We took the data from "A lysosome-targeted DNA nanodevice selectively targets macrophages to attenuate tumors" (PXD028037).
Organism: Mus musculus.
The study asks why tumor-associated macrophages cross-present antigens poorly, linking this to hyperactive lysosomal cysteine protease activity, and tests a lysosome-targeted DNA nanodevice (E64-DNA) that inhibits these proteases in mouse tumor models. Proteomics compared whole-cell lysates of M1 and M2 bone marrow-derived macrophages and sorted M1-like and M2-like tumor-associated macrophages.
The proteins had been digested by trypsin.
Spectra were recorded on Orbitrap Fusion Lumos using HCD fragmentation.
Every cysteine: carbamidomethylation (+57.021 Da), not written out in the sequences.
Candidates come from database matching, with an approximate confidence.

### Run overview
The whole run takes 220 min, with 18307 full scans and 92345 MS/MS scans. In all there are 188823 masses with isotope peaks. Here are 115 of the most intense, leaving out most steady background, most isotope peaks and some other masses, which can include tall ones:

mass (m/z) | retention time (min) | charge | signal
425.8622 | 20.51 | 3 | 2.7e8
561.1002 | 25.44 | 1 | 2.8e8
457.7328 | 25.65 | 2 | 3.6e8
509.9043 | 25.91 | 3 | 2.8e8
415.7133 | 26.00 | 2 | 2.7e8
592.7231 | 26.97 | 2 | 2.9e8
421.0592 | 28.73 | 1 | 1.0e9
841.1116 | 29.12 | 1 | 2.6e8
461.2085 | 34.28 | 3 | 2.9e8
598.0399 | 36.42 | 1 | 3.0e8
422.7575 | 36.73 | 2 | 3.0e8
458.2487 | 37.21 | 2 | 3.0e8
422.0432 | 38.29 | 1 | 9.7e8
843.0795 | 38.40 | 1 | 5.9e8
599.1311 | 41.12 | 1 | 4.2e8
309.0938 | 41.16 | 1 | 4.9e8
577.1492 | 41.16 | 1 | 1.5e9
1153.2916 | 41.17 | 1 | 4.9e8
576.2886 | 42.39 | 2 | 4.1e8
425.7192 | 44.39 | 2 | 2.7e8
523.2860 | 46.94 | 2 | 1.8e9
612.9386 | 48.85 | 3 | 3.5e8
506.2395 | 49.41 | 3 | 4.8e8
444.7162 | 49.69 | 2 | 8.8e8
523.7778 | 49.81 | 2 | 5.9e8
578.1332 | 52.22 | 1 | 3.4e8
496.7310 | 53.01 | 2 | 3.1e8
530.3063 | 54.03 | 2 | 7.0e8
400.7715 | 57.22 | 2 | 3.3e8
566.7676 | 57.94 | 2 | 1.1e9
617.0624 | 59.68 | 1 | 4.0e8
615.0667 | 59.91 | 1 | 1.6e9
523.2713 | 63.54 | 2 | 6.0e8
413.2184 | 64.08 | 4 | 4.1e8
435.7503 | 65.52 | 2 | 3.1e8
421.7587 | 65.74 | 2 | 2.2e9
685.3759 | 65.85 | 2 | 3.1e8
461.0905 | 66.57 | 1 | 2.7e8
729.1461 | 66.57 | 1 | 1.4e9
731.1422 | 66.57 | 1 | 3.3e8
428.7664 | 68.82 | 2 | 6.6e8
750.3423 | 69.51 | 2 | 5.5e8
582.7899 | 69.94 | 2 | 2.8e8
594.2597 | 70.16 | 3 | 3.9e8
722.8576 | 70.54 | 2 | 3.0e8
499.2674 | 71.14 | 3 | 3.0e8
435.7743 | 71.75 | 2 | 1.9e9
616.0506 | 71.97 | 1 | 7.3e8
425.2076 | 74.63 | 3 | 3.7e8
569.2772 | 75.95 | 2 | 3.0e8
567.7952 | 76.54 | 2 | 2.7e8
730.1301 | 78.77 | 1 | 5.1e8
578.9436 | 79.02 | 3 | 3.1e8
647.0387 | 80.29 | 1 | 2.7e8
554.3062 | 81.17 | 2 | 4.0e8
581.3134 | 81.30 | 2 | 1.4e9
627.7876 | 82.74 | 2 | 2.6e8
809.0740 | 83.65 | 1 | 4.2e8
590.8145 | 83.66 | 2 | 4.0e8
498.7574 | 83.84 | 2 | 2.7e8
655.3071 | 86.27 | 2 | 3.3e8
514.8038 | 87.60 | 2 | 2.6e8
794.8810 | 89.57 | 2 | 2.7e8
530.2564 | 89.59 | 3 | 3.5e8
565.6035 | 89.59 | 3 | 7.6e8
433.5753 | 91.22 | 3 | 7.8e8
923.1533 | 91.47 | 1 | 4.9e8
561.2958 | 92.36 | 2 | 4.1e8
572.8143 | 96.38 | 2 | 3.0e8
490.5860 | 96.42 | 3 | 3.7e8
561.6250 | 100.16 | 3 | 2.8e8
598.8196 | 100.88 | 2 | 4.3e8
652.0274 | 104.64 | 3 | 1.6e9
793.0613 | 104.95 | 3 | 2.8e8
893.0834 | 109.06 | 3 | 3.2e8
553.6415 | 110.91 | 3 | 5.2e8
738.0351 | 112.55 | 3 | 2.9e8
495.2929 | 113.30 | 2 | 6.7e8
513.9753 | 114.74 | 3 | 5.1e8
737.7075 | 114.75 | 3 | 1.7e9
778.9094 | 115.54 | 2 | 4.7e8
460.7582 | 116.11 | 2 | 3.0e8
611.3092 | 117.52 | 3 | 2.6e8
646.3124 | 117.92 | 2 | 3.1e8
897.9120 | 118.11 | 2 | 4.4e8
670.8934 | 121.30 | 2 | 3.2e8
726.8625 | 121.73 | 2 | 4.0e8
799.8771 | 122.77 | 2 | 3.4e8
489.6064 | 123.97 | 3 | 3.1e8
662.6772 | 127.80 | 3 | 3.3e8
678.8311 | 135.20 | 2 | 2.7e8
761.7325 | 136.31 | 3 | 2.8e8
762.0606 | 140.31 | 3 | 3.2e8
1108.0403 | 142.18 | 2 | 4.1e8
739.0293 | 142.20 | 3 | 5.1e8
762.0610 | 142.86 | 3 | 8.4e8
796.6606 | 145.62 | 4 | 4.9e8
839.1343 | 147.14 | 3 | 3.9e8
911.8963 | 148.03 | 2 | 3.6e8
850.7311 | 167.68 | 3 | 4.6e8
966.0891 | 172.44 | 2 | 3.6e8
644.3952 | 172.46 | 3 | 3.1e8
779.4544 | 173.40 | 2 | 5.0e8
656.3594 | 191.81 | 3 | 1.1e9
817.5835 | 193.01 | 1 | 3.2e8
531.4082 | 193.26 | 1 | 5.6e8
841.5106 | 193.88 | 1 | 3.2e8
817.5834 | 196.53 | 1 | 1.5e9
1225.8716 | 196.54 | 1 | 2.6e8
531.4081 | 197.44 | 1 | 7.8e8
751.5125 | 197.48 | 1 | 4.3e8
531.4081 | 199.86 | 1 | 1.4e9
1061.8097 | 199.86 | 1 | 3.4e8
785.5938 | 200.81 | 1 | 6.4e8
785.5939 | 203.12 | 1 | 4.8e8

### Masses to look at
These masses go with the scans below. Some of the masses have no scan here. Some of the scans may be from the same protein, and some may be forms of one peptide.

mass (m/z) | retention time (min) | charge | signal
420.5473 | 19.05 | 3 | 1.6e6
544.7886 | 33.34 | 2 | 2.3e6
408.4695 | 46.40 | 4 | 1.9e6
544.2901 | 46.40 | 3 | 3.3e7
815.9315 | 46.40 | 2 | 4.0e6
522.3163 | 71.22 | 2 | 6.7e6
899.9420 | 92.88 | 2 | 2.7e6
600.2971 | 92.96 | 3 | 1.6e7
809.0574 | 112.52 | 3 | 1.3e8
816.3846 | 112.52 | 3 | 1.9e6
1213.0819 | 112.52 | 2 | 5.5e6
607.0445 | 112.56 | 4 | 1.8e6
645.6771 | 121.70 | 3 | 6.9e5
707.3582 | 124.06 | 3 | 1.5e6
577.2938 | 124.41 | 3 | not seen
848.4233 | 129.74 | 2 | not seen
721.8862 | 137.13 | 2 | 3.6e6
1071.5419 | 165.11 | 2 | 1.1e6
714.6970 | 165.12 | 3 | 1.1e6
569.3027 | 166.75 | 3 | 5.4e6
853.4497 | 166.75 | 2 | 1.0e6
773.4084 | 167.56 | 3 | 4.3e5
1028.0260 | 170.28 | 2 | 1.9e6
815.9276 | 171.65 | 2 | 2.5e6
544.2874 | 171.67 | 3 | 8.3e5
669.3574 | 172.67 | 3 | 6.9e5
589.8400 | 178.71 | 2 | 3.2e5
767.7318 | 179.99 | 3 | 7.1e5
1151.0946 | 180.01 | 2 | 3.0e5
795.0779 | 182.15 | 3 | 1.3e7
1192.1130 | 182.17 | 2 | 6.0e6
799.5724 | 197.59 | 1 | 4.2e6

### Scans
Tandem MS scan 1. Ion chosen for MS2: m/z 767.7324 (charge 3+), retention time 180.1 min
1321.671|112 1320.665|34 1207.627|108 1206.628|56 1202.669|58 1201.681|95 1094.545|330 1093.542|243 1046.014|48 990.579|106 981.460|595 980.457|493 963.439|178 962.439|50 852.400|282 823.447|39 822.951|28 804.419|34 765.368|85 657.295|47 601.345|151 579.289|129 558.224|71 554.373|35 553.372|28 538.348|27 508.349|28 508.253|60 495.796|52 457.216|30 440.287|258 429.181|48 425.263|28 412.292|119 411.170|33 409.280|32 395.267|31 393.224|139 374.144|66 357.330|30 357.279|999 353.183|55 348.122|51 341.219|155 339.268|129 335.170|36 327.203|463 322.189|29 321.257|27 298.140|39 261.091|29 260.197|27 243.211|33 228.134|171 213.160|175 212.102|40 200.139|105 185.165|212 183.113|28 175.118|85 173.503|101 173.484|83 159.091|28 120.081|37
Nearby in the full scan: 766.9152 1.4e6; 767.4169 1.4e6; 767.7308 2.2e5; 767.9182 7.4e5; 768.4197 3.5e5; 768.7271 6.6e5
Match: (-17.03)-QVSMEVISGWPNPQNLLHIR
Match confidence: 90%
From: Glycosylated lysosomal membrane protein (Glmp, Q9JHJ3)
Interpreted peaks:
y10++	601.345
y8+	990.579
y10+	1201.681
y1+	175.118
b5+	558.224
y8++	495.796
b4+	429.181
b6+	657.295
b3+	298.140
y14++ M+1	823.447
b4-H2O+	411.170
imm(W)	159.091
a2+	183.113
y3+	425.263
y14++	822.951
y4+	538.348
Probably co-isolated: VLNLIQSWADAFR, 2+, precursor 766.92. Ions: b2+ 213.160, y2+ 322.189, b3+ 327.203, y3+ 393.224, b4+ 440.287, y4+ 508.253, b5+ 553.372, y5+ 579.289, y6+ 765.368, y7+ 852.400, y8+ 980.457, y9+ 1093.542, y10+ 1206.628, y11+ 1320.665

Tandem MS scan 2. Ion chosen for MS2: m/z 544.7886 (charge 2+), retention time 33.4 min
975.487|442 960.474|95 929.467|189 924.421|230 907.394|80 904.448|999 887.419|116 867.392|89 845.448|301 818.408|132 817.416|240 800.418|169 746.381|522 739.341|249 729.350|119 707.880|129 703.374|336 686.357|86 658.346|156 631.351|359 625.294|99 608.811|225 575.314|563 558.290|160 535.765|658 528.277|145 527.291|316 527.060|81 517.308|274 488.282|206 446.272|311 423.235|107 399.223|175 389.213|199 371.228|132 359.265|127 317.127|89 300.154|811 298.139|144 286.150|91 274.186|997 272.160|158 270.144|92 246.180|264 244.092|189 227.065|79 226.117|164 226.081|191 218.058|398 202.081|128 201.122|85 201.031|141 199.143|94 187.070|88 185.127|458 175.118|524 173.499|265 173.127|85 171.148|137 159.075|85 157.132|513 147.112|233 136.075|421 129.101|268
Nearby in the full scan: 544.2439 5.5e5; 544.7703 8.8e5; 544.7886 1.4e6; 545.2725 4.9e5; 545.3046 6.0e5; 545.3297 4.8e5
Match: IASNQSVDVR
Match confidence: 99%
From: Polyprotein (F8TZM4)
Interpreted peaks:
y8+	904.448
y2+	274.186
y5+	575.314
y1+	175.118
a2+	157.132
b2+	185.127
y9+	975.487
y6+	703.374
y7+	817.416
y4+	488.282
y3+	389.213
y5-NH3+	558.290
b3+	272.160
y8-NH3+	887.419
Probably co-isolated: QDVDNASLAR, 2+, precursor 544.77. Ions: b2+ 244.092, y4+ 446.272, y5+ 517.308, y6+ 631.351, y7+ 746.381, y8+ 845.448, y9+ 960.474

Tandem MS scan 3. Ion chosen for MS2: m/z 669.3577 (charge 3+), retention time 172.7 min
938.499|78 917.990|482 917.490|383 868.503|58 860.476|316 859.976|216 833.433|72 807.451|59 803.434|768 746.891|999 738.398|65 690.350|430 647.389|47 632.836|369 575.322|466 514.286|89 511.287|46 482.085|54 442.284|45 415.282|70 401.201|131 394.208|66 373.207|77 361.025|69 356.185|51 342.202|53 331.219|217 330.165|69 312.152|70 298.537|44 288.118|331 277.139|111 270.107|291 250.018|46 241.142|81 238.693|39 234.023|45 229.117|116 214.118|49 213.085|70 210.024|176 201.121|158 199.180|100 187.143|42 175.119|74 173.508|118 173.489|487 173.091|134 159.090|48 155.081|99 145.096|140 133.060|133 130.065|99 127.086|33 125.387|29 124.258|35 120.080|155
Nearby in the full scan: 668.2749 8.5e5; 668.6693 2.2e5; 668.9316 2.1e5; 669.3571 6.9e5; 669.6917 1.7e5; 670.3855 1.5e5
Match: ATDLLLDDSLVSLFGN(+0.98)RR
Match confidence: 95%
From: Peroxiredoxin-5, mitochondrial (Prdx5, P99029)
Interpreted peaks:
y13++	746.891
y14++	803.434
y16++ M+1	917.990
y10++	575.322
y12++	690.350
y16++	917.490
y11++	632.836
b3+	288.118
y15++ M+1	860.476
b3-H2O+	270.107
y2+	331.219
y15++	859.976
internal SL	201.121
imm(F)	120.080
a2+	145.096
b2+	173.091
b4+	401.201
internal DL	229.117
b2-H2O+	155.081
b5+	514.286
a4+	373.207
y1+	175.119
y7-NH3+	833.433
internal TDL-H2O	312.152
internal TDL	330.165
internal DLL	342.202

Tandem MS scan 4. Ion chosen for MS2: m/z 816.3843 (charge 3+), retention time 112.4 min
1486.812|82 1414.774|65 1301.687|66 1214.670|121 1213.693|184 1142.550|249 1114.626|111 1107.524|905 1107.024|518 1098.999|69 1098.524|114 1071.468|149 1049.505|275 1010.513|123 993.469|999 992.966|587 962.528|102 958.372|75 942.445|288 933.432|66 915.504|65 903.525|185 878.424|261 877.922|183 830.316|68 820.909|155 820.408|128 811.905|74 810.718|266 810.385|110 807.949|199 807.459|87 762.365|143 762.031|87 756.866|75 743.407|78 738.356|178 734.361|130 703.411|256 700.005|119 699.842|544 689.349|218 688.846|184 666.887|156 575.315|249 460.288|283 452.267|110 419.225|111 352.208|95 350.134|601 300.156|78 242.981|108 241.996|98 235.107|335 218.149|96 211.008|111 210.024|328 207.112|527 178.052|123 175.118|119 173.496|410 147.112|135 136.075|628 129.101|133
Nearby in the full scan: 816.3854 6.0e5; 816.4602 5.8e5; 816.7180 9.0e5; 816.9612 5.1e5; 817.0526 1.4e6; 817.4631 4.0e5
Match: YADLTEDQLPSCESLKDTIAR + a sodium ion in place of a proton (+21.982 Da) (site open)
Match confidence: 90%
From: Phosphoglycerate mutase 1 (Pgam1, Q9DBJ1)
Interpreted peaks:
y17++ M+1	993.469
y19++ M+1	1107.524
imm(Y)	136.075
b3+	350.134
y17++	992.966
a2+	207.112
y19++	1107.024
b2+	235.107
y16++	942.445
y4+	460.288
y18++	1049.505
precursor-NH3+++	810.718
y15++ M+1	878.424
y6+	703.411
y20++	1142.550
y5+	575.315
y12++ M+1	689.349
y8+	903.525
y12++	688.846
y15++	877.922
y19+++	738.356
b9+	1071.468
y20+++ M+1	762.365
y18+++	700.005
y1+	175.118
y8++	452.267
precursor-H2O+++	810.385
y6++	352.208
y20+++	762.031
internal ADL	300.156
b8+	958.372
b7+	830.316
y16-H2O++	933.432

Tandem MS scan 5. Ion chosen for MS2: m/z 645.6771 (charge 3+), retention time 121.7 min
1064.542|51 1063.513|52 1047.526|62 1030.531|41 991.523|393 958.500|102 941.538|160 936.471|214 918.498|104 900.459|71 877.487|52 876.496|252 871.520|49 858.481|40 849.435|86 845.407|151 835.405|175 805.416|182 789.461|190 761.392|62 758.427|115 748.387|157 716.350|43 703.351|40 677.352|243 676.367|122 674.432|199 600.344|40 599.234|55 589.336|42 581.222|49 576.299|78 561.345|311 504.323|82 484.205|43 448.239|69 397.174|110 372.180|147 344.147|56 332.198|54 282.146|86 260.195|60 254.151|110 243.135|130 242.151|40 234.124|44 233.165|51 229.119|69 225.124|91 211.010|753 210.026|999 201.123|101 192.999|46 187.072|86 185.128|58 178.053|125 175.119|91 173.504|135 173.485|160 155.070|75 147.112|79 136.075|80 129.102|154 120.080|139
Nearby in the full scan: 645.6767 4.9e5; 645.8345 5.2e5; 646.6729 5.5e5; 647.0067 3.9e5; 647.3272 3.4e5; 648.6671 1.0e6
Match: IKNLSAMLQSTATQLCR
Match confidence: 90%
From: C-type lectin domain family 12 member A (Clec12a, Q504P2)
Interpreted peaks:
y5+	677.352
y8+	936.471
y6+	748.387
b7+	758.427
y1+	175.119
y7+	849.435
y4+	576.299
y3+	448.239
y9+	1064.542
b8+	871.520

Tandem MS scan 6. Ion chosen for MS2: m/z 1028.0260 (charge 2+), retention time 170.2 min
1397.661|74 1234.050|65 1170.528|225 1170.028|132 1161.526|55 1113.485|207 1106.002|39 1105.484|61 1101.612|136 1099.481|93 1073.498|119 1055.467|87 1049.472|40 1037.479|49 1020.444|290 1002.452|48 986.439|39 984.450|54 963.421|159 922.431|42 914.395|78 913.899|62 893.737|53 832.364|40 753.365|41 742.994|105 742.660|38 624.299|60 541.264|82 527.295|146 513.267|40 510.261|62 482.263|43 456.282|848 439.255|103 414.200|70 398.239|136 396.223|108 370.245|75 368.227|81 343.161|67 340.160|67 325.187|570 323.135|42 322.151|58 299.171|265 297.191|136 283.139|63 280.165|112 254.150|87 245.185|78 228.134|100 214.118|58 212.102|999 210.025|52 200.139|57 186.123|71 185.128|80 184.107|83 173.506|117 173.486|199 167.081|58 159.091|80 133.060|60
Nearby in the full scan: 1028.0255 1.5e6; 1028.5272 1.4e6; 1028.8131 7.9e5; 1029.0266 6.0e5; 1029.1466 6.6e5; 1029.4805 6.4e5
Match: ALNVEPDGTGLTCSLAPNIL
Match confidence: 80%
From: Peroxiredoxin-5, mitochondrial (Prdx5, P99029), if the peptide is right
Interpreted peaks:
y4+	456.282
internal PNI	325.187
b3+	299.171
b4+	398.239
internal LAPN	396.223
y4-NH3+	439.255
internal PDGTGL	541.264
b2+	185.128
y2+	245.185
a4+	370.245
internal NVE	343.161
internal APN	283.139
b5-NH3+	510.261

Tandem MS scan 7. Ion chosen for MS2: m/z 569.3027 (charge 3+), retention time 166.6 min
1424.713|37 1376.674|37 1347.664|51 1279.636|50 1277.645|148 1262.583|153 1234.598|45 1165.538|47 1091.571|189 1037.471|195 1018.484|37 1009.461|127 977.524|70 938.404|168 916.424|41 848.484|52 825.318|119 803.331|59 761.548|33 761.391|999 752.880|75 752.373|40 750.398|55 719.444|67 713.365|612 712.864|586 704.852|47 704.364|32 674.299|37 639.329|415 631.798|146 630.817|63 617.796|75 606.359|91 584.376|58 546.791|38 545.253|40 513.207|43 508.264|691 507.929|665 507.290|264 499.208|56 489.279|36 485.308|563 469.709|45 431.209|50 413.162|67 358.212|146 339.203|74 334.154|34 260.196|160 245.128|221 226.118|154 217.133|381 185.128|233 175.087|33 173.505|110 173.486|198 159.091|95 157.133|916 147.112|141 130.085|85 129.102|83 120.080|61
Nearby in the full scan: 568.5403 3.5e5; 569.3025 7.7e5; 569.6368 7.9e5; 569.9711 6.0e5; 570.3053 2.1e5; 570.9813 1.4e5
Match: ALPFWNEEIVPQIK + a sodium ion in place of a proton (+21.982 Da) (site open)
Match confidence: 90%
From: Phosphoglycerate mutase 1 (Pgam1, Q9DBJ1)
Interpreted peaks:
y12++	761.391
a2+	157.133
y12+++ M+1	508.264
y12+++	507.929
y11++ M+1	713.365
y11++	712.864
y4+	485.308
y10++	639.329
internal PF-CO	217.133
b2+	185.128
internal PF	245.128
y9+	1091.571
y2+	260.196
internal PQ	226.118
y10+	1277.645
internal LPF	358.212
y1+	147.112
internal PFWNEE(+21.98)	825.318
imm(W)	159.091
y1-NH3+	130.085
y1-H2O+	129.102
y12-NH3++	752.880
internal PQI	339.203
y8+	977.524
y10-NH3++	630.817
imm(F)	120.080
y5+	584.376
y7+	848.484
internal PFW	431.209
internal PFWN	545.253
y12-H2O++	752.373
y11+	1424.713
internal FW	334.154

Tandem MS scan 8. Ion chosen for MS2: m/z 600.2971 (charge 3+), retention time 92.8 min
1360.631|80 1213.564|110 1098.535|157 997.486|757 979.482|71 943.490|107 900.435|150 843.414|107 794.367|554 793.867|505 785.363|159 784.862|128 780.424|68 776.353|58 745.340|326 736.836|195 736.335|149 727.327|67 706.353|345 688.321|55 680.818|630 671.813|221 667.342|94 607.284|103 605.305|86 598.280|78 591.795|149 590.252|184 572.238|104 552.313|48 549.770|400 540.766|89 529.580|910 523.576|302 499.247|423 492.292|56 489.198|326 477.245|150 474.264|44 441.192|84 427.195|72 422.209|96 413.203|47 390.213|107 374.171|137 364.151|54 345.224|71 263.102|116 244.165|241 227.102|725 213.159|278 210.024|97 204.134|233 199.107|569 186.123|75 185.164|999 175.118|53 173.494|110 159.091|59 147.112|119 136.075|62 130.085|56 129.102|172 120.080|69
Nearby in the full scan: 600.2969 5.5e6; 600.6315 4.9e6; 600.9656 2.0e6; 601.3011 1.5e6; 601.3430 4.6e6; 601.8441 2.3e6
Match: VIPEFDTPGHTQSWGK
Match confidence: 99%
From: Beta-hexosaminidase subunit beta (Hexb, P20060)
Interpreted peaks:
a2+	185.164
y14+++	529.580
y9+	997.486
internal PE	227.102
y12++	680.818
internal TP	199.107
y14++ M+1	794.367
y14++	793.867
y9++	499.247
y10++	549.770
y6+	706.353
y13++	745.340
internal PEFD	489.198
b2+	213.159
y2+	204.134
y12-H2O++	671.813
y13-H2O++ M+1	736.836
y1-H2O+	129.102
y14-H2O++ M+1	785.363
y10+	1098.535
y4+	477.245
y8+	900.435
y13-H2O++	736.335
internal PEF	374.171
y14-H2O++	784.862
y1+	147.112
internal FD	263.102
y11+	1213.564
y7+	843.414
y3+	390.213
y11++	607.284
y7++	422.209
y10-H2O++	540.766
y5+	605.305
y12+	1360.631
y11-H2O++	598.280
y2-H2O+	186.123
y9-H2O+	979.482
imm(F)	120.080
imm(W)	159.091
y1-NH3+	130.085
internal FDT	364.151
y7-H2O++	413.203

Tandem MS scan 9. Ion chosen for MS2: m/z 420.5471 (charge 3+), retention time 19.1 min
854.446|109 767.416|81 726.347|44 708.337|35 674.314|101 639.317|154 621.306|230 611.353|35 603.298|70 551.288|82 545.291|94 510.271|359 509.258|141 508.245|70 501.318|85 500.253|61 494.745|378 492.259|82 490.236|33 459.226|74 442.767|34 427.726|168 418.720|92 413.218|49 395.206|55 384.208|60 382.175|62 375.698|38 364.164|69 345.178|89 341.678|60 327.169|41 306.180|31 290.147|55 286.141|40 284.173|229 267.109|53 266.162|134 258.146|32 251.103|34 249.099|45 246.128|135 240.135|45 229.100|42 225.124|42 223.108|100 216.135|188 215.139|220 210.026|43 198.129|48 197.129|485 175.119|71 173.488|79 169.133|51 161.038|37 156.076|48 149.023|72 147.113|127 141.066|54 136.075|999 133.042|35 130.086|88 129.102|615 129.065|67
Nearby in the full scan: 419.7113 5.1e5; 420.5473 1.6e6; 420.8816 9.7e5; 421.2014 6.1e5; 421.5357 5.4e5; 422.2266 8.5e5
Match: ELYSKEPEHK
Match confidence: 99%
From: C-type lectin domain family 12 member A (Clec12a, Q504P2)
Interpreted peaks:
imm(Y)	136.075
y1-H2O+	129.102
y4+	510.271
y5-H2O+	621.306
y2+	284.173
a2+	215.139
internal SK	216.135
y7++	427.726
y5+	639.317
y8++	509.258
y2-H2O+	266.162
y1+	147.113
y7+	854.446
internal YS-CO	223.108
y7-H2O++	418.720
internal SKE	345.178
y1-NH3+	130.086
y4-H2O+	492.259
y6+	767.416
internal YSKE	508.245
internal PEH	364.164
y8-H2O++	500.253
y6++	384.208
y3-H2O+	395.206
internal EH	267.109
y3+	413.218
internal KE-H2O	240.135
internal EH-H2O	249.099
b2-H2O+	225.124
internal SKE-H2O	327.169
y6-NH3++	375.698
internal YS	251.103
internal KE	258.146

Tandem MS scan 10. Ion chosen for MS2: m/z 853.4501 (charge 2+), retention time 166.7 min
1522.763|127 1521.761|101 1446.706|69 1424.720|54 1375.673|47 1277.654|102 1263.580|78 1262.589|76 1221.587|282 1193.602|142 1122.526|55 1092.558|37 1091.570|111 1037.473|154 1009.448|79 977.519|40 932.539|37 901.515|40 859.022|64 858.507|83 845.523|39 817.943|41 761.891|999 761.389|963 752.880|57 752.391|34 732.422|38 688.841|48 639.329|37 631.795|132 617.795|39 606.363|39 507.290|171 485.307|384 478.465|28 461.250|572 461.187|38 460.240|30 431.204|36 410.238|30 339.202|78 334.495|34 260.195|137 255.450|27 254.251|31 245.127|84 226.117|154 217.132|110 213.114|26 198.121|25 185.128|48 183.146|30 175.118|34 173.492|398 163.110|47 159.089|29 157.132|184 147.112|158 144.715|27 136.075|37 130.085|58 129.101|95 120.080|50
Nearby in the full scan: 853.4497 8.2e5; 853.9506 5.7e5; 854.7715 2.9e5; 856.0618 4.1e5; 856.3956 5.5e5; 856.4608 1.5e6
The same neutral mass as scan 7, at another charge and at about the same time. A modification may sit on another residue here, which would move the fragments between the two sites. Recurring here: that scan's y2+, y4+, y8+, y9+, y10+, y10++, y11+ and y12++.
Match: ALPFWNEEIVPQIK with a sodium ion in place of a proton (+21.982 Da); the site is not settled
Match confidence: 90%
From: Phosphoglycerate mutase 1 (Pgam1, Q9DBJ1)
Interpreted peaks:
y12++ M+1	761.891
y12++	761.389
y4+	485.307
b10+	1221.587
a2+	157.132
y1+	147.112
internal PQ	226.117
a10+	1193.602
y2+	260.195
y12+ M+1	1522.763
y9+	1091.570
internal PF-CO	217.132
y10+	1277.654
y12+	1521.761
y1-H2O+	129.101
internal PF	245.127
b8+	1009.448
internal PQI	339.202
b12+	1446.706
y1-NH3+	130.085
y12-NH3++	752.880
b9+	1122.526
y11+	1424.720
imm(F)	120.080
b2+	185.128
y13++	817.943
y8+	977.519
y10++	639.329
internal PFW	431.204
y12-H2O++	752.391
imm(W)	159.089

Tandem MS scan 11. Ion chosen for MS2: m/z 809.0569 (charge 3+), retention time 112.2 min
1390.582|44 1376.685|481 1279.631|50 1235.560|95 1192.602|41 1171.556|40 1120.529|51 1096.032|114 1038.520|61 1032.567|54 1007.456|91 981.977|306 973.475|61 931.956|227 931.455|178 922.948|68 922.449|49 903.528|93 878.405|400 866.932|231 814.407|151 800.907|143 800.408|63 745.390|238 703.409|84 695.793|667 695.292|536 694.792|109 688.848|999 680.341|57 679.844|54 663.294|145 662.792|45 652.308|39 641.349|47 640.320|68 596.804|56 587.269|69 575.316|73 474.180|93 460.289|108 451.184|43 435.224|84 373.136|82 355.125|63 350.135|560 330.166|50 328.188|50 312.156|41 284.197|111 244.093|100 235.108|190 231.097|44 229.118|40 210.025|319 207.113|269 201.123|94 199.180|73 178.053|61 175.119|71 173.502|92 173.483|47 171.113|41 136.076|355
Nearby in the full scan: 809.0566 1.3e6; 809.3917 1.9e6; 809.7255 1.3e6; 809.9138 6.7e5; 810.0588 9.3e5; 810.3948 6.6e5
Compared with scan 4, this peptide measures about 21.98 Da lighter. Recurring here: scan 4's b2+, b3+, y1+, y4+, y5+, y6+, y8+ and y12++. Moved by the same mass, divided by the ion's charge: that scan's y15++ to 866.932, y16++ to 931.455, y17++ to 981.977, y18++ to 1038.520, y19++ to 1096.032.
Match: YADLTEDQLPSCESLKDTIAR
Match confidence: 99%
From: Phosphoglycerate mutase 1 (Pgam1, Q9DBJ1)
Interpreted peaks:
y12++	688.848
b3+	350.135
y12+	1376.685
imm(Y)	136.076
y17++	981.977
a2+	207.113
y13++	745.390
y15++	866.932
y16++ M+1	931.956
b2+	235.108
y16++	931.455
y14-NH3++	800.907
y19++	1096.032
y4+	460.289
internal DQ	244.093
internal SL	201.123
y8+	903.528
y6+	703.409
internal EDQ	373.136
y5+	575.316
y1+	175.119
y11++	640.320
y16-NH3++	922.948
internal EDQ-H2O	355.125
y14-H2O++	800.408
y18++	1038.520
y12-H2O++ M+1	680.341
y10++	596.804
y9+	1032.567
y12-H2O++	679.844
internal DLT	330.166
y11+	1279.631
y16-H2O++	922.449
internal TE	231.097
y10+	1192.602
internal DLT-H2O	312.156
internal DL	229.118
Probably co-isolated: AVLVDLEPGTM(+15.99)DSVR, 2+, precursor 809.41. Ions: b2+ 171.113, b3+ 284.197, y8+ 878.405, y10+ 1120.529, y11+ 1235.560

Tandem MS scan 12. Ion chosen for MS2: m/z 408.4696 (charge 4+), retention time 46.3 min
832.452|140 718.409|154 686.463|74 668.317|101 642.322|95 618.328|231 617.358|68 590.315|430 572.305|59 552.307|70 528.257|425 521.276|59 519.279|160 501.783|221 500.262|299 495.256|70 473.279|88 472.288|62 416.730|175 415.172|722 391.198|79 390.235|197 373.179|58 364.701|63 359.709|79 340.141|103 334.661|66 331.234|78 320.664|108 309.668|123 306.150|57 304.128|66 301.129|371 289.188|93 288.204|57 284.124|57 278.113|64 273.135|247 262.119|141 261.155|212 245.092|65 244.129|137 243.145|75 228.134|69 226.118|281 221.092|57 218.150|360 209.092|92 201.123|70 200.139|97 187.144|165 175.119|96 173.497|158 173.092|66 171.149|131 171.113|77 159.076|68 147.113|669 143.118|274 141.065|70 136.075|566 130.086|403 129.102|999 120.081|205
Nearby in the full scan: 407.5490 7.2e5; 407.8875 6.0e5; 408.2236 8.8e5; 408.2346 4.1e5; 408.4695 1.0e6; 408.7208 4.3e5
Match: HYGGLTGLNKAETAAK
Match confidence: 99%
From: Phosphoglycerate mutase 1 (Pgam1, Q9DBJ1) (or a close relative)
Interpreted peaks:
y1-H2O+	129.102
b4+	415.172
y1+	147.113
imm(Y)	136.075
y6+	590.315
b5+	528.257
y1-NH3+	130.086
b2+	301.129
y2+	218.150
a5+	500.262
internal TAA-H2O	226.118
internal GL-CO	143.118
a2+	273.135
y10++	501.783
y4+	390.235
y8++	416.730
y5+	519.279
y7+	718.409
y8+	832.452
internal TAA	244.129
b3-H2O+	340.141
b7-H2O+	668.317
y2-H2O+	200.139
y3+	289.188
y7++	359.709
internal YGGL	391.198
internal GL	171.113
internal NK	243.145
y11++	552.307
y2-NH3+	201.123
internal TG-H2O	141.065
internal LN	228.134
internal TG	159.076
internal TA	173.092
b7-H2O++	334.661
internal YGG	278.113
b10++	521.276
y6-H2O+	572.305
internal YG	221.092
b6-H2O++	306.150

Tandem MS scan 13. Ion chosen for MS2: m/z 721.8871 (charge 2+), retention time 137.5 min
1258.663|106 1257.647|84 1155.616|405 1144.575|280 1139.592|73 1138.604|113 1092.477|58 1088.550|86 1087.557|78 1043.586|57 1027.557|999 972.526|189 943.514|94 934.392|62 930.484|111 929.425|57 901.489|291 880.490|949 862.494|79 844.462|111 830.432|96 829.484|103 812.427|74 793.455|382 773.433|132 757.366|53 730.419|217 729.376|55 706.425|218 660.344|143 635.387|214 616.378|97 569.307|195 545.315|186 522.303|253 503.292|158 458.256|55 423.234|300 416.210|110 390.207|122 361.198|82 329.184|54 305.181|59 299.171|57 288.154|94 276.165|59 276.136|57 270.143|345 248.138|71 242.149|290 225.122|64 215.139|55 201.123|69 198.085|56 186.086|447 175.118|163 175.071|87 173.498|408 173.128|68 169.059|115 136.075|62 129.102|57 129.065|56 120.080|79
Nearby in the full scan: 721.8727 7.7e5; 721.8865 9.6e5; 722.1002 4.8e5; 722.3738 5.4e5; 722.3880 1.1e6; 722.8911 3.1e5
Match: SSIQFSSALVFTR
Match confidence: 99%
From: Glycosylated lysosomal membrane protein (Glmp, Q9JHJ3)
Interpreted peaks:
y9+	1027.557
y8+	880.490
y10+	1155.616
y7+	793.455
b3-H2O+	270.143
y3+	423.234
internal IQ	242.149
y4+	522.303
y6+	706.425
y5+	635.387
y10-H2O++	569.307
y1+	175.118
b4+	416.210
b3+	288.154
b2+	175.071
imm(F)	120.080
internal QF-CO	248.138
internal SI	201.123
internal SI-CO	173.128
y2+	276.165
internal QF	276.136
internal SIQ	329.184

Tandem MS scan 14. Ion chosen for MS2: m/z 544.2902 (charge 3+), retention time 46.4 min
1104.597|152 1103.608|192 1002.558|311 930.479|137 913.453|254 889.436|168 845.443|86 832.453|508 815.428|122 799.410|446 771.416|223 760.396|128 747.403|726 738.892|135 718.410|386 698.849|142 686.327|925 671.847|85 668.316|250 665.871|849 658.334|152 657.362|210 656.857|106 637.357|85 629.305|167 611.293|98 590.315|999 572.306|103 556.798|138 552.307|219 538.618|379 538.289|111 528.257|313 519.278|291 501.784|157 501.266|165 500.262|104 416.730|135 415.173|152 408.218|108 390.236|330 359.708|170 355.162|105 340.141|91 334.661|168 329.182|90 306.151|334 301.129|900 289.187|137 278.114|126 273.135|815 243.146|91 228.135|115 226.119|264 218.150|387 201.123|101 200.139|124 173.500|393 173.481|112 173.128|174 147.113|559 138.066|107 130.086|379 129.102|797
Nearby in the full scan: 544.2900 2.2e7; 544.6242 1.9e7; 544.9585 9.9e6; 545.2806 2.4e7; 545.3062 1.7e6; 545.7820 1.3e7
The same neutral mass as scan 12, in a different charge state and at about the same time. Recurring here: that scan's y5+, y6+, y7+, y7++, y8+, y8++, y10++ and y11++.
Match: HYGGLTGLNKAETAAK
Match confidence: 99%
From: Phosphoglycerate mutase 1 (Pgam1, Q9DBJ1) (or a close relative)
Interpreted peaks:
y6+	590.315
b7+	686.327
b2+	301.129
y14++	665.871
a2+	273.135
y1-H2O+	129.102
y15++	747.403
y1+	147.113
y8+	832.453
b8+	799.410
y2+	218.150
y7+	718.410
precursor-NH3+++	538.618
y1-NH3+	130.086
b6-H2O++	306.151
y4+	390.236
b5+	528.257
y10+	1002.558
y5+	519.278
b9+	913.453
b7-H2O+	668.316
a8+	771.416
y11++	552.307
y14-NH3++	657.362
y11+	1103.608
y7++	359.708
b7-H2O++	334.661
b6+	629.305
y5-H2O+	501.266
y10++	501.784
b4+	415.173
a7+	658.334
b14-NH3++	698.849
b11++	556.798
y3+	289.187
y8++	416.730
y15-NH3++	738.892
internal YGG	278.114
y2-H2O+	200.139
y8-NH3+	815.428
internal LN	228.135
precursor-H2O+++	538.289
y8-NH3++	408.218
a5+	500.262
y6-H2O+	572.306
y2-NH3+	201.123
b6-H2O+	611.293
b3-H2O+	340.141
internal NK	243.146
internal KAE	329.182
b13++	671.847
y13++	637.357

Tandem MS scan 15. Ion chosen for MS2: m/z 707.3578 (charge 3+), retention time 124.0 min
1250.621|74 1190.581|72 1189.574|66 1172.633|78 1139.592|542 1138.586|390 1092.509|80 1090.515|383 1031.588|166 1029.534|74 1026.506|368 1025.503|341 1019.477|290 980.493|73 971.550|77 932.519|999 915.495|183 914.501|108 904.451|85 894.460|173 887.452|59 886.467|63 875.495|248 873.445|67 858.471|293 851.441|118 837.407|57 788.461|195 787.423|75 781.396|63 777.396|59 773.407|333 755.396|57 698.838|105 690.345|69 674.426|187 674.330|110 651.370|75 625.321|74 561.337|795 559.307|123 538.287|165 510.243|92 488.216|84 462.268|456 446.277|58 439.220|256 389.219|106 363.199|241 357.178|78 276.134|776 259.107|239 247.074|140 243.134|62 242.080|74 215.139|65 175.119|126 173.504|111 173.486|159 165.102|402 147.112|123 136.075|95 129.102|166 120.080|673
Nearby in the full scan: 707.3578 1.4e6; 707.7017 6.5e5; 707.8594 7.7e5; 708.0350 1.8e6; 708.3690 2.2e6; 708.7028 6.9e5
Match: no reliable match

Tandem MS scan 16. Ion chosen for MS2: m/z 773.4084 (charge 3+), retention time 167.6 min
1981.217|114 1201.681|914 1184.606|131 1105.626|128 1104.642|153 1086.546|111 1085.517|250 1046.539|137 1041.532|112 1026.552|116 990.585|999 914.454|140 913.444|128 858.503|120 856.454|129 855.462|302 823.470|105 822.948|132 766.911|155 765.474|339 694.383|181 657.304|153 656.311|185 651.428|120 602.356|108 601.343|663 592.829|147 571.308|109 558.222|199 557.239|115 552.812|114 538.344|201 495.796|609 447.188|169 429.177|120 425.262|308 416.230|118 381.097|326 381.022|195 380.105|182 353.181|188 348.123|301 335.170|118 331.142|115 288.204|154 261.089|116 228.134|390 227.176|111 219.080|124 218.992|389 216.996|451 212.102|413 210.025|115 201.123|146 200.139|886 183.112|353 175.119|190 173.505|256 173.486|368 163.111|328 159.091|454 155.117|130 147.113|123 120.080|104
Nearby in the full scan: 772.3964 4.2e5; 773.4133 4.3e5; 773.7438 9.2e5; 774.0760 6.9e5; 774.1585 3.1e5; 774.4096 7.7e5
Compared with scan 1, this peptide measures about 17.03 Da heavier. The peaks in common include scan 1's y1+, y3+, y4+, y8+, y8++, y10+, y10++ and y14++.
Match: QVSMEVISGWPNPQNLLHIR
Match confidence: 99%
From: Glycosylated lysosomal membrane protein (Glmp, Q9JHJ3)
Interpreted peaks:
y8+	990.585
y10+	1201.681
a2+	200.139
y10++	601.343
y8++	495.796
imm(W)	159.091
internal PN	212.102
b2+	228.134
internal IS-H2O	183.112
y6+	765.474
y3+	425.262
internal SME	348.123
y4+	538.344
b5-NH3+	558.222
y1+	175.119
b6-H2O+	656.311
y11++	694.383
internal VSME	447.188
y2+	288.204
y10-NH3++	592.829
internal IS	201.123
b9-H2O+ M+1	914.454
y14++	822.948
b9-H2O+	913.444
internal SM	219.080
b4-NH3+	429.177
y5+	651.428
internal ME	261.089
b5-H2O+	557.239
internal SGW	331.142
y9++	552.812
internal LL	227.176

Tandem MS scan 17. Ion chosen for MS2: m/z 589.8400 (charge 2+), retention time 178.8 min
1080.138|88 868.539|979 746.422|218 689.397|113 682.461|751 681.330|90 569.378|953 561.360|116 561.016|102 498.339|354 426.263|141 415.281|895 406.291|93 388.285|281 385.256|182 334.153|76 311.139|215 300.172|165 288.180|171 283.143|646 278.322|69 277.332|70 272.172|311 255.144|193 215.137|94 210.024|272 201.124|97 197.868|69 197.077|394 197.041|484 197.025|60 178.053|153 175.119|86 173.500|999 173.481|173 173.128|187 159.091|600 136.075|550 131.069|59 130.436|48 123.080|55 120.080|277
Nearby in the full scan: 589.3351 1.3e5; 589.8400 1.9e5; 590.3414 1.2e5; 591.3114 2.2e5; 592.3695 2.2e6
Match: YFWLALLPR
Match confidence: 99%
From: C-type lectin domain family 12 member A (Clec12a, Q504P2)
Interpreted peaks:
y7+	868.539
y5+	569.378
y6+	682.461
a2+	283.143
imm(W)	159.091
imm(Y)	136.075
y4+	498.339
y2+	272.172
imm(F)	120.080
b2+	311.139
y2-NH3+	255.144
y3+	385.256
internal WL	300.172
y7-NH3++	426.263
y1+	175.119
internal FW	334.153

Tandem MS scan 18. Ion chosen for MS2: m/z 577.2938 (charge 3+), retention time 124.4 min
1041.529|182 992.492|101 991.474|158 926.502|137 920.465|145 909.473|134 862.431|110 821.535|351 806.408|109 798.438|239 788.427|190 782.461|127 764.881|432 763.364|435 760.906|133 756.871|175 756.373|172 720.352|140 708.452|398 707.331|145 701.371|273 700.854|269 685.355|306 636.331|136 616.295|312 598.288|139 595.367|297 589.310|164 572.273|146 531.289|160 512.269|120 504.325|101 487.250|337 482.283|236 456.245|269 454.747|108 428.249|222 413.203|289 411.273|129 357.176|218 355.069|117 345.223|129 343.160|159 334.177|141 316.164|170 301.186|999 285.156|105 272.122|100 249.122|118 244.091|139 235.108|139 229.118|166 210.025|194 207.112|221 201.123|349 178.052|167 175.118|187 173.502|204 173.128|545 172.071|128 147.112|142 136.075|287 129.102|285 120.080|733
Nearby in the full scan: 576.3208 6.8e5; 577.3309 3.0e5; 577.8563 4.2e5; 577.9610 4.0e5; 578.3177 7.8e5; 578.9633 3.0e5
Match: VGDAIPSVEVFEGEPGK
Match confidence: 99%
From: Peroxiredoxin-5, mitochondrial (Prdx5, P99029)
Interpreted peaks:
y3+	301.186
imm(F)	120.080
y7+	763.364
y5+	487.250
y6+	616.295
y13-H2O++	685.355
y4-NH3+	413.203
a2+	129.102
b5+	456.245
a5+	428.249
internal GDAI	357.176
b4+	343.160
y9+	991.474
y1+	147.112
internal GDA	244.091
y6-H2O+	598.288
internal PSVEV	512.269
y8+	862.431
b3+	272.122

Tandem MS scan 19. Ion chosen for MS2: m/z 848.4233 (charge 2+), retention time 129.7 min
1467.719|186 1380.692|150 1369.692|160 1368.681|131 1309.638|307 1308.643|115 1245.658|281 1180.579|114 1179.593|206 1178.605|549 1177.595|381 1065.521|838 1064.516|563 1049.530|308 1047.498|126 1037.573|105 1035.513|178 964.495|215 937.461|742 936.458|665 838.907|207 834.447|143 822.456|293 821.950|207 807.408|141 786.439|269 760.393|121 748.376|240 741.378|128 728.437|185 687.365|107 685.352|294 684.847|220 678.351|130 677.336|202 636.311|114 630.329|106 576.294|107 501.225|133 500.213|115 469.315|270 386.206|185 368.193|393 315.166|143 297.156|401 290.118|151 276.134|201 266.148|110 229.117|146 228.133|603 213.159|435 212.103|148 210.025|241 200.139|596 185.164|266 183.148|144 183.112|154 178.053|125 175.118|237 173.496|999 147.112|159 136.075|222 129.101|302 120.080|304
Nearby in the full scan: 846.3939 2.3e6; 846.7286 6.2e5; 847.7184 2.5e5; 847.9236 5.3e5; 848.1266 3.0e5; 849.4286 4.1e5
Match: NLSAMLQSTATQLCR picked at isotope +2
Match confidence: 99%
From: C-type lectin domain family 12 member A (Clec12a, Q504P2)
Interpreted peaks:
y9+ M+1	1065.521
y8+ M+1	937.461
y8+	936.458
b2+	228.133
a2+	200.139
y9+	1064.516
y10+ M+1	1178.605
b3-H2O+	297.156
b4-H2O+	368.193
y10+	1177.595
y11+ M+1	1309.638
y6+	748.376
y1+	175.118
precursor-NH3++	838.907
y5+	677.336
b4+	386.206
internal SAM	290.118
b3+	315.166
y9-NH3+	1047.498
b5-NH3+	500.213
y11+	1308.643
y4+	576.294
b6+	630.329

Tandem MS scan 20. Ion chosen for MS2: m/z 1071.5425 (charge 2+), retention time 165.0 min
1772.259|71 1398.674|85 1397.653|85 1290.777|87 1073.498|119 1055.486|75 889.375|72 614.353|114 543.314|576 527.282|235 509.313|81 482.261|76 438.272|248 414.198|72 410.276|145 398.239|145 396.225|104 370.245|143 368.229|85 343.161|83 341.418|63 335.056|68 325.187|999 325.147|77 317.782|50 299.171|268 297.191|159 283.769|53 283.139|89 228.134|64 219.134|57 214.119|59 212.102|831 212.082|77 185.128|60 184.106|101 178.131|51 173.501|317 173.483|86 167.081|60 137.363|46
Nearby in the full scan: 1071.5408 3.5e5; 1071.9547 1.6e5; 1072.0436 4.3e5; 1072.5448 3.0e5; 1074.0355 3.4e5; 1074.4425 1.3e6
Match: ALNVEPDGTGLTCSLAPNILS
Match confidence: 90%
From: Peroxiredoxin-5, mitochondrial (Prdx5, P99029)
Interpreted peaks:
internal PNI	325.187
y5+	543.314
b3+	299.171
internal PNIL	438.272
b5+	527.282
b4+	398.239
a4+	370.245
y6+	614.353
internal LAPN	396.225
internal APN	283.139
internal NVE	343.161
b2+	185.128
y2+	219.134

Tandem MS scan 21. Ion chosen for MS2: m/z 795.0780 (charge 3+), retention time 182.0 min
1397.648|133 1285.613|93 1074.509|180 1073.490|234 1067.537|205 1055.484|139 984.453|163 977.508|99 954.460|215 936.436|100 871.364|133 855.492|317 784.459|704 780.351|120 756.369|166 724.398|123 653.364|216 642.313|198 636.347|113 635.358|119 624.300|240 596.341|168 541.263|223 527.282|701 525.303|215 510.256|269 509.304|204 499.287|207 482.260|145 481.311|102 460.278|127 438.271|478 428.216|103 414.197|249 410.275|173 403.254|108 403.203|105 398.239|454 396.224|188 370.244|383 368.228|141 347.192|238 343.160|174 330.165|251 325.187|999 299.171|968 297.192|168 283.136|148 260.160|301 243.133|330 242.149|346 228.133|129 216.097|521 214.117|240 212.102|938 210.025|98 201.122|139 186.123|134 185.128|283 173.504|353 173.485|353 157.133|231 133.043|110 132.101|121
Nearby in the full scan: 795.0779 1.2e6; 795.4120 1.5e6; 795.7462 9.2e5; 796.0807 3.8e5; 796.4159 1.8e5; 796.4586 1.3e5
Against scan 20, the neutral mass is about 241.14 Da heavier. Shared peaks include that scan's b2+, b3+, b4+ and b5+. Moved by the same mass: scan 20's y2+ to 460.278 (y4+ here), y5+ to 784.459 (y7+ here), y6+ to 855.492 (y8+ here).
Match: ALNVEPDGTGLTCSLAPNILSQL
Match confidence: 99%
From: Peroxiredoxin-5, mitochondrial (Prdx5, P99029)
Interpreted peaks:
internal PNI	325.187
b3+	299.171
y7+	784.459
b5+	527.282
internal GTG	216.097
internal PNIL	438.271
b4+	398.239
a4+	370.244
y2-H2O+	242.149
y2-NH3+	243.133
y8+	855.492
y2+	260.160
b2+	185.128
b5-NH3+	510.256
y3-NH3+	330.165
y3+	347.192
a2+	157.133
internal PDGTGL	541.263
internal PNILSQ	653.364
internal PNILS	525.303
b10+	954.460
a5+	499.287
b11+	1067.537
internal LAPN	396.224
internal NVE	343.160
b14-H2O+	1397.648
y4+	460.278
y1+	132.101
imm(C(cam))	133.043
b10-H2O+	936.436

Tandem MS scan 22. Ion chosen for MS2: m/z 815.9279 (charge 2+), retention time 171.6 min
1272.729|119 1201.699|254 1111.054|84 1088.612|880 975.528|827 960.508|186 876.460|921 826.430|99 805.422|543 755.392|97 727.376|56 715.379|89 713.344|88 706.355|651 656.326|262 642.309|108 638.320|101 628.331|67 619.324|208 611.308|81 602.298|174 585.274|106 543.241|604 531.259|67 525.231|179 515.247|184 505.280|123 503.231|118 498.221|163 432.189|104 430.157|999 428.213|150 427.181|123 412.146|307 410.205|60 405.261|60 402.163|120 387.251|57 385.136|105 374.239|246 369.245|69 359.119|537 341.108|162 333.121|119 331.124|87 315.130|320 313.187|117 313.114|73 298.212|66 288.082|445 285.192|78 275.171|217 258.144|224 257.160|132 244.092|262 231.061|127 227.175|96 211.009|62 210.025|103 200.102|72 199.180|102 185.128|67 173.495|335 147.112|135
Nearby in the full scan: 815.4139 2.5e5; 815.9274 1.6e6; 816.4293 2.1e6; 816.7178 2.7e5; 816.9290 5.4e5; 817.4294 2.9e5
Match: DDGAAILVAVSNMVQK
Match confidence: 99%
From: NADH-ubiquinone oxidoreductase 75 kDa subunit, mitochondrial (Ndufs1, Q91VD9)
Interpreted peaks:
b5+	430.157
y8+	876.460
y10+	1088.612
y9+	975.528
y6+	706.355
b6+	543.241
y7+	805.422
b4+	359.119
b3+	288.082
internal DGAA	315.130
b5-H2O+	412.146
internal DGA	244.092
b7+	656.326
y11+	1201.699
y3+	374.239
y2-NH3+	258.144
y2+	275.171
y5+	619.324
a6+	515.247
b6-H2O+	525.231
y5-NH3+	602.298
b4-H2O+	341.108
y1+	147.112
y2-H2O+	257.160
b2+	231.061
y4+	505.280
a5+	402.163
internal SNM	333.121
y12+	1272.729
internal GAAI	313.187
internal VSNM	432.189
internal IL-CO	199.180
b7-H2O+	638.320
b9+	826.430
b8+	755.392
internal IL	227.175
a4+	331.124
internal GAA	200.102
a7+	628.331
internal AI	185.128
internal AIL	298.212

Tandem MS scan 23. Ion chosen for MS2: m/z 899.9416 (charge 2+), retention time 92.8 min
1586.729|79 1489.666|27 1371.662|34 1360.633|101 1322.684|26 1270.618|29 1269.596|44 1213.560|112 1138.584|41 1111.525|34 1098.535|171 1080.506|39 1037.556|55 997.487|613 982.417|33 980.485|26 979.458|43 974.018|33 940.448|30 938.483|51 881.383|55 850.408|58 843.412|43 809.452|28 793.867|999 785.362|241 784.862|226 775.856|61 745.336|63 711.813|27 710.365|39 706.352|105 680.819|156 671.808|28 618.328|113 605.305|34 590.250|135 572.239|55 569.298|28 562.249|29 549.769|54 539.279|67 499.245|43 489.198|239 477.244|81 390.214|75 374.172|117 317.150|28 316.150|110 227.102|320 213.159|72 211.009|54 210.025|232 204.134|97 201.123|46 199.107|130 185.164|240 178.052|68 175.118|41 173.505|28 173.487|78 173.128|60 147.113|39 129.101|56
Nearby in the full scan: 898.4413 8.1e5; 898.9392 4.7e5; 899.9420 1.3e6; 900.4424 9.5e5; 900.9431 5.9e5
Same neutral mass as scan 8, at another charge and at about the same time. The peaks in common include that scan's y9++, y10+, y10++, y11+, y12+, y12++, y13++ and y14++.
Match: VIPEFDTPGHTQSWGK
Match confidence: 99%
From: Beta-hexosaminidase subunit beta (Hexb, P20060)
Interpreted peaks:
y14++	793.867
y9+	997.487
internal PE	227.102
y14-NH3++	785.362
a2+	185.164
internal PEFD	489.198
y14-H2O++	784.862
y10+	1098.535
y12++	680.819
internal PEFDT	590.250
internal TP	199.107
internal PEF	374.172
y11+	1213.560
y6+	706.352
y12+	1360.633
y2+	204.134
y4+	477.244
y14+	1586.729
y3+	390.214
b2+	213.159
y13++	745.336
y15++	850.408
y1-H2O+	129.101
y10++	549.769
y9++	499.245
y7+	843.412
y1+	147.113
y5+	605.305
y12-H2O++	671.808
y13+	1489.666

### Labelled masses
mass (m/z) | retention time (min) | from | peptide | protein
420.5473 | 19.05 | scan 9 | ELYSKEPEHK | Clec12a
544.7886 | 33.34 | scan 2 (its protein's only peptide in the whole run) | IASNQSVDVR | Polyprotein (F8TZM4) (rests on one peptide)
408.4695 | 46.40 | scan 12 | HYGGLTGLNKAETAAK | Pgam1 (or a close relative)
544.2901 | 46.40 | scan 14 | HYGGLTGLNKAETAAK | Pgam1 (or a close relative)
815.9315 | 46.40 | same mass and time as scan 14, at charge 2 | HYGGLTGLNKAETAAK | Pgam1 (or a close relative)
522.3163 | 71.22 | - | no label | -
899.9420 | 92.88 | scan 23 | VIPEFDTPGHTQSWGK | Hexb
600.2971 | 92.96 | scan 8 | VIPEFDTPGHTQSWGK | Hexb
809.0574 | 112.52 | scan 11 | YADLTEDQLPSCESLKDTIAR | Pgam1
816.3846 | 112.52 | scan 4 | YADLTEDQLPSCESLKDTIAR and a sodium ion in place of a proton (+21.982 Da), position not fixed by the fragments | Pgam1
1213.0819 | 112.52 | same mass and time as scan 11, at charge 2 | YADLTEDQLPSCESLKDTIAR | Pgam1
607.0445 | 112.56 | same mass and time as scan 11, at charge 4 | YADLTEDQLPSCESLKDTIAR | Pgam1
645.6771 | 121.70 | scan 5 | IKNLSAMLQSTATQLCR | Clec12a
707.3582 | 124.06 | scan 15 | no label | -
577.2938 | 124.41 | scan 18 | VGDAIPSVEVFEGEPGK | Prdx5
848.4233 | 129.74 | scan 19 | NLSAMLQSTATQLCR picked at isotope +2 | Clec12a
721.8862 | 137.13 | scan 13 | SSIQFSSALVFTR | Glmp
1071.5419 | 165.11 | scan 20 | ALNVEPDGTGLTCSLAPNILS | Prdx5
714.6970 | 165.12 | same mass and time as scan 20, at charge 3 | ALNVEPDGTGLTCSLAPNILS | Prdx5
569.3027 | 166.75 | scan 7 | ALPFWNEEIVPQIK plus a sodium ion in place of a proton (+21.982 Da), site not determined | Pgam1
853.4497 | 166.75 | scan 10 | ALPFWNEEIVPQIK, carrying a sodium ion in place of a proton (+21.982 Da) at an undetermined site | Pgam1
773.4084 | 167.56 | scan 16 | QVSMEVISGWPNPQNLLHIR | Glmp
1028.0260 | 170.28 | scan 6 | ALNVEPDGTGLTCSLAPNIL (uncertain) | Prdx5, if the peptide is right
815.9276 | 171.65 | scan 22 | DDGAAILVAVSNMVQK | Ndufs1
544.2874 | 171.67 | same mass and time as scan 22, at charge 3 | DDGAAILVAVSNMVQK | Ndufs1
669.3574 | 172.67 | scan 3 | ATDLLLDDSLVSLFGN(+0.98)RR | Prdx5
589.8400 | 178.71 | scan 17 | YFWLALLPR | Clec12a
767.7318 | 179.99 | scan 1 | (-17.03)-QVSMEVISGWPNPQNLLHIR | Glmp
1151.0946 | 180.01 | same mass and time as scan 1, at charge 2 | (-17.03)-QVSMEVISGWPNPQNLLHIR | Glmp
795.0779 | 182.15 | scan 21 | ALNVEPDGTGLTCSLAPNILSQL | Prdx5
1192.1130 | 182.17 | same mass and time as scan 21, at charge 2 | ALNVEPDGTGLTCSLAPNILSQL | Prdx5
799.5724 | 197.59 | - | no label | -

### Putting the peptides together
- Scans 1, 13 and 16: 2 peptides of Glycosylated lysosomal membrane protein (Glmp, Q9JHJ3). These scans cover residues 40-59 and 113-125 of its 404 residues.
- Scans 3, 18, 20 and 21: 4 peptides of Peroxiredoxin-5, mitochondrial (Prdx5, P99029). These scans cover residues 54-70, 156-173 and 188-210 of its 210 residues. Scan 6 may belong here too.
- Scans 4, 7, 10, 11, 12 and 14: 3 peptides of Phosphoglycerate mutase 1 (Pgam1, Q9DBJ1). These scans cover residues 91-106 and 142-176 of its 254 residues. 1 of the peptides could also come from a close relative.
- Scans 5, 9, 17 and 19: 4 peptides of C-type lectin domain family 12 member A (Clec12a, Q504P2). These scans cover residues 103-129 and 187-195 of its 267 residues.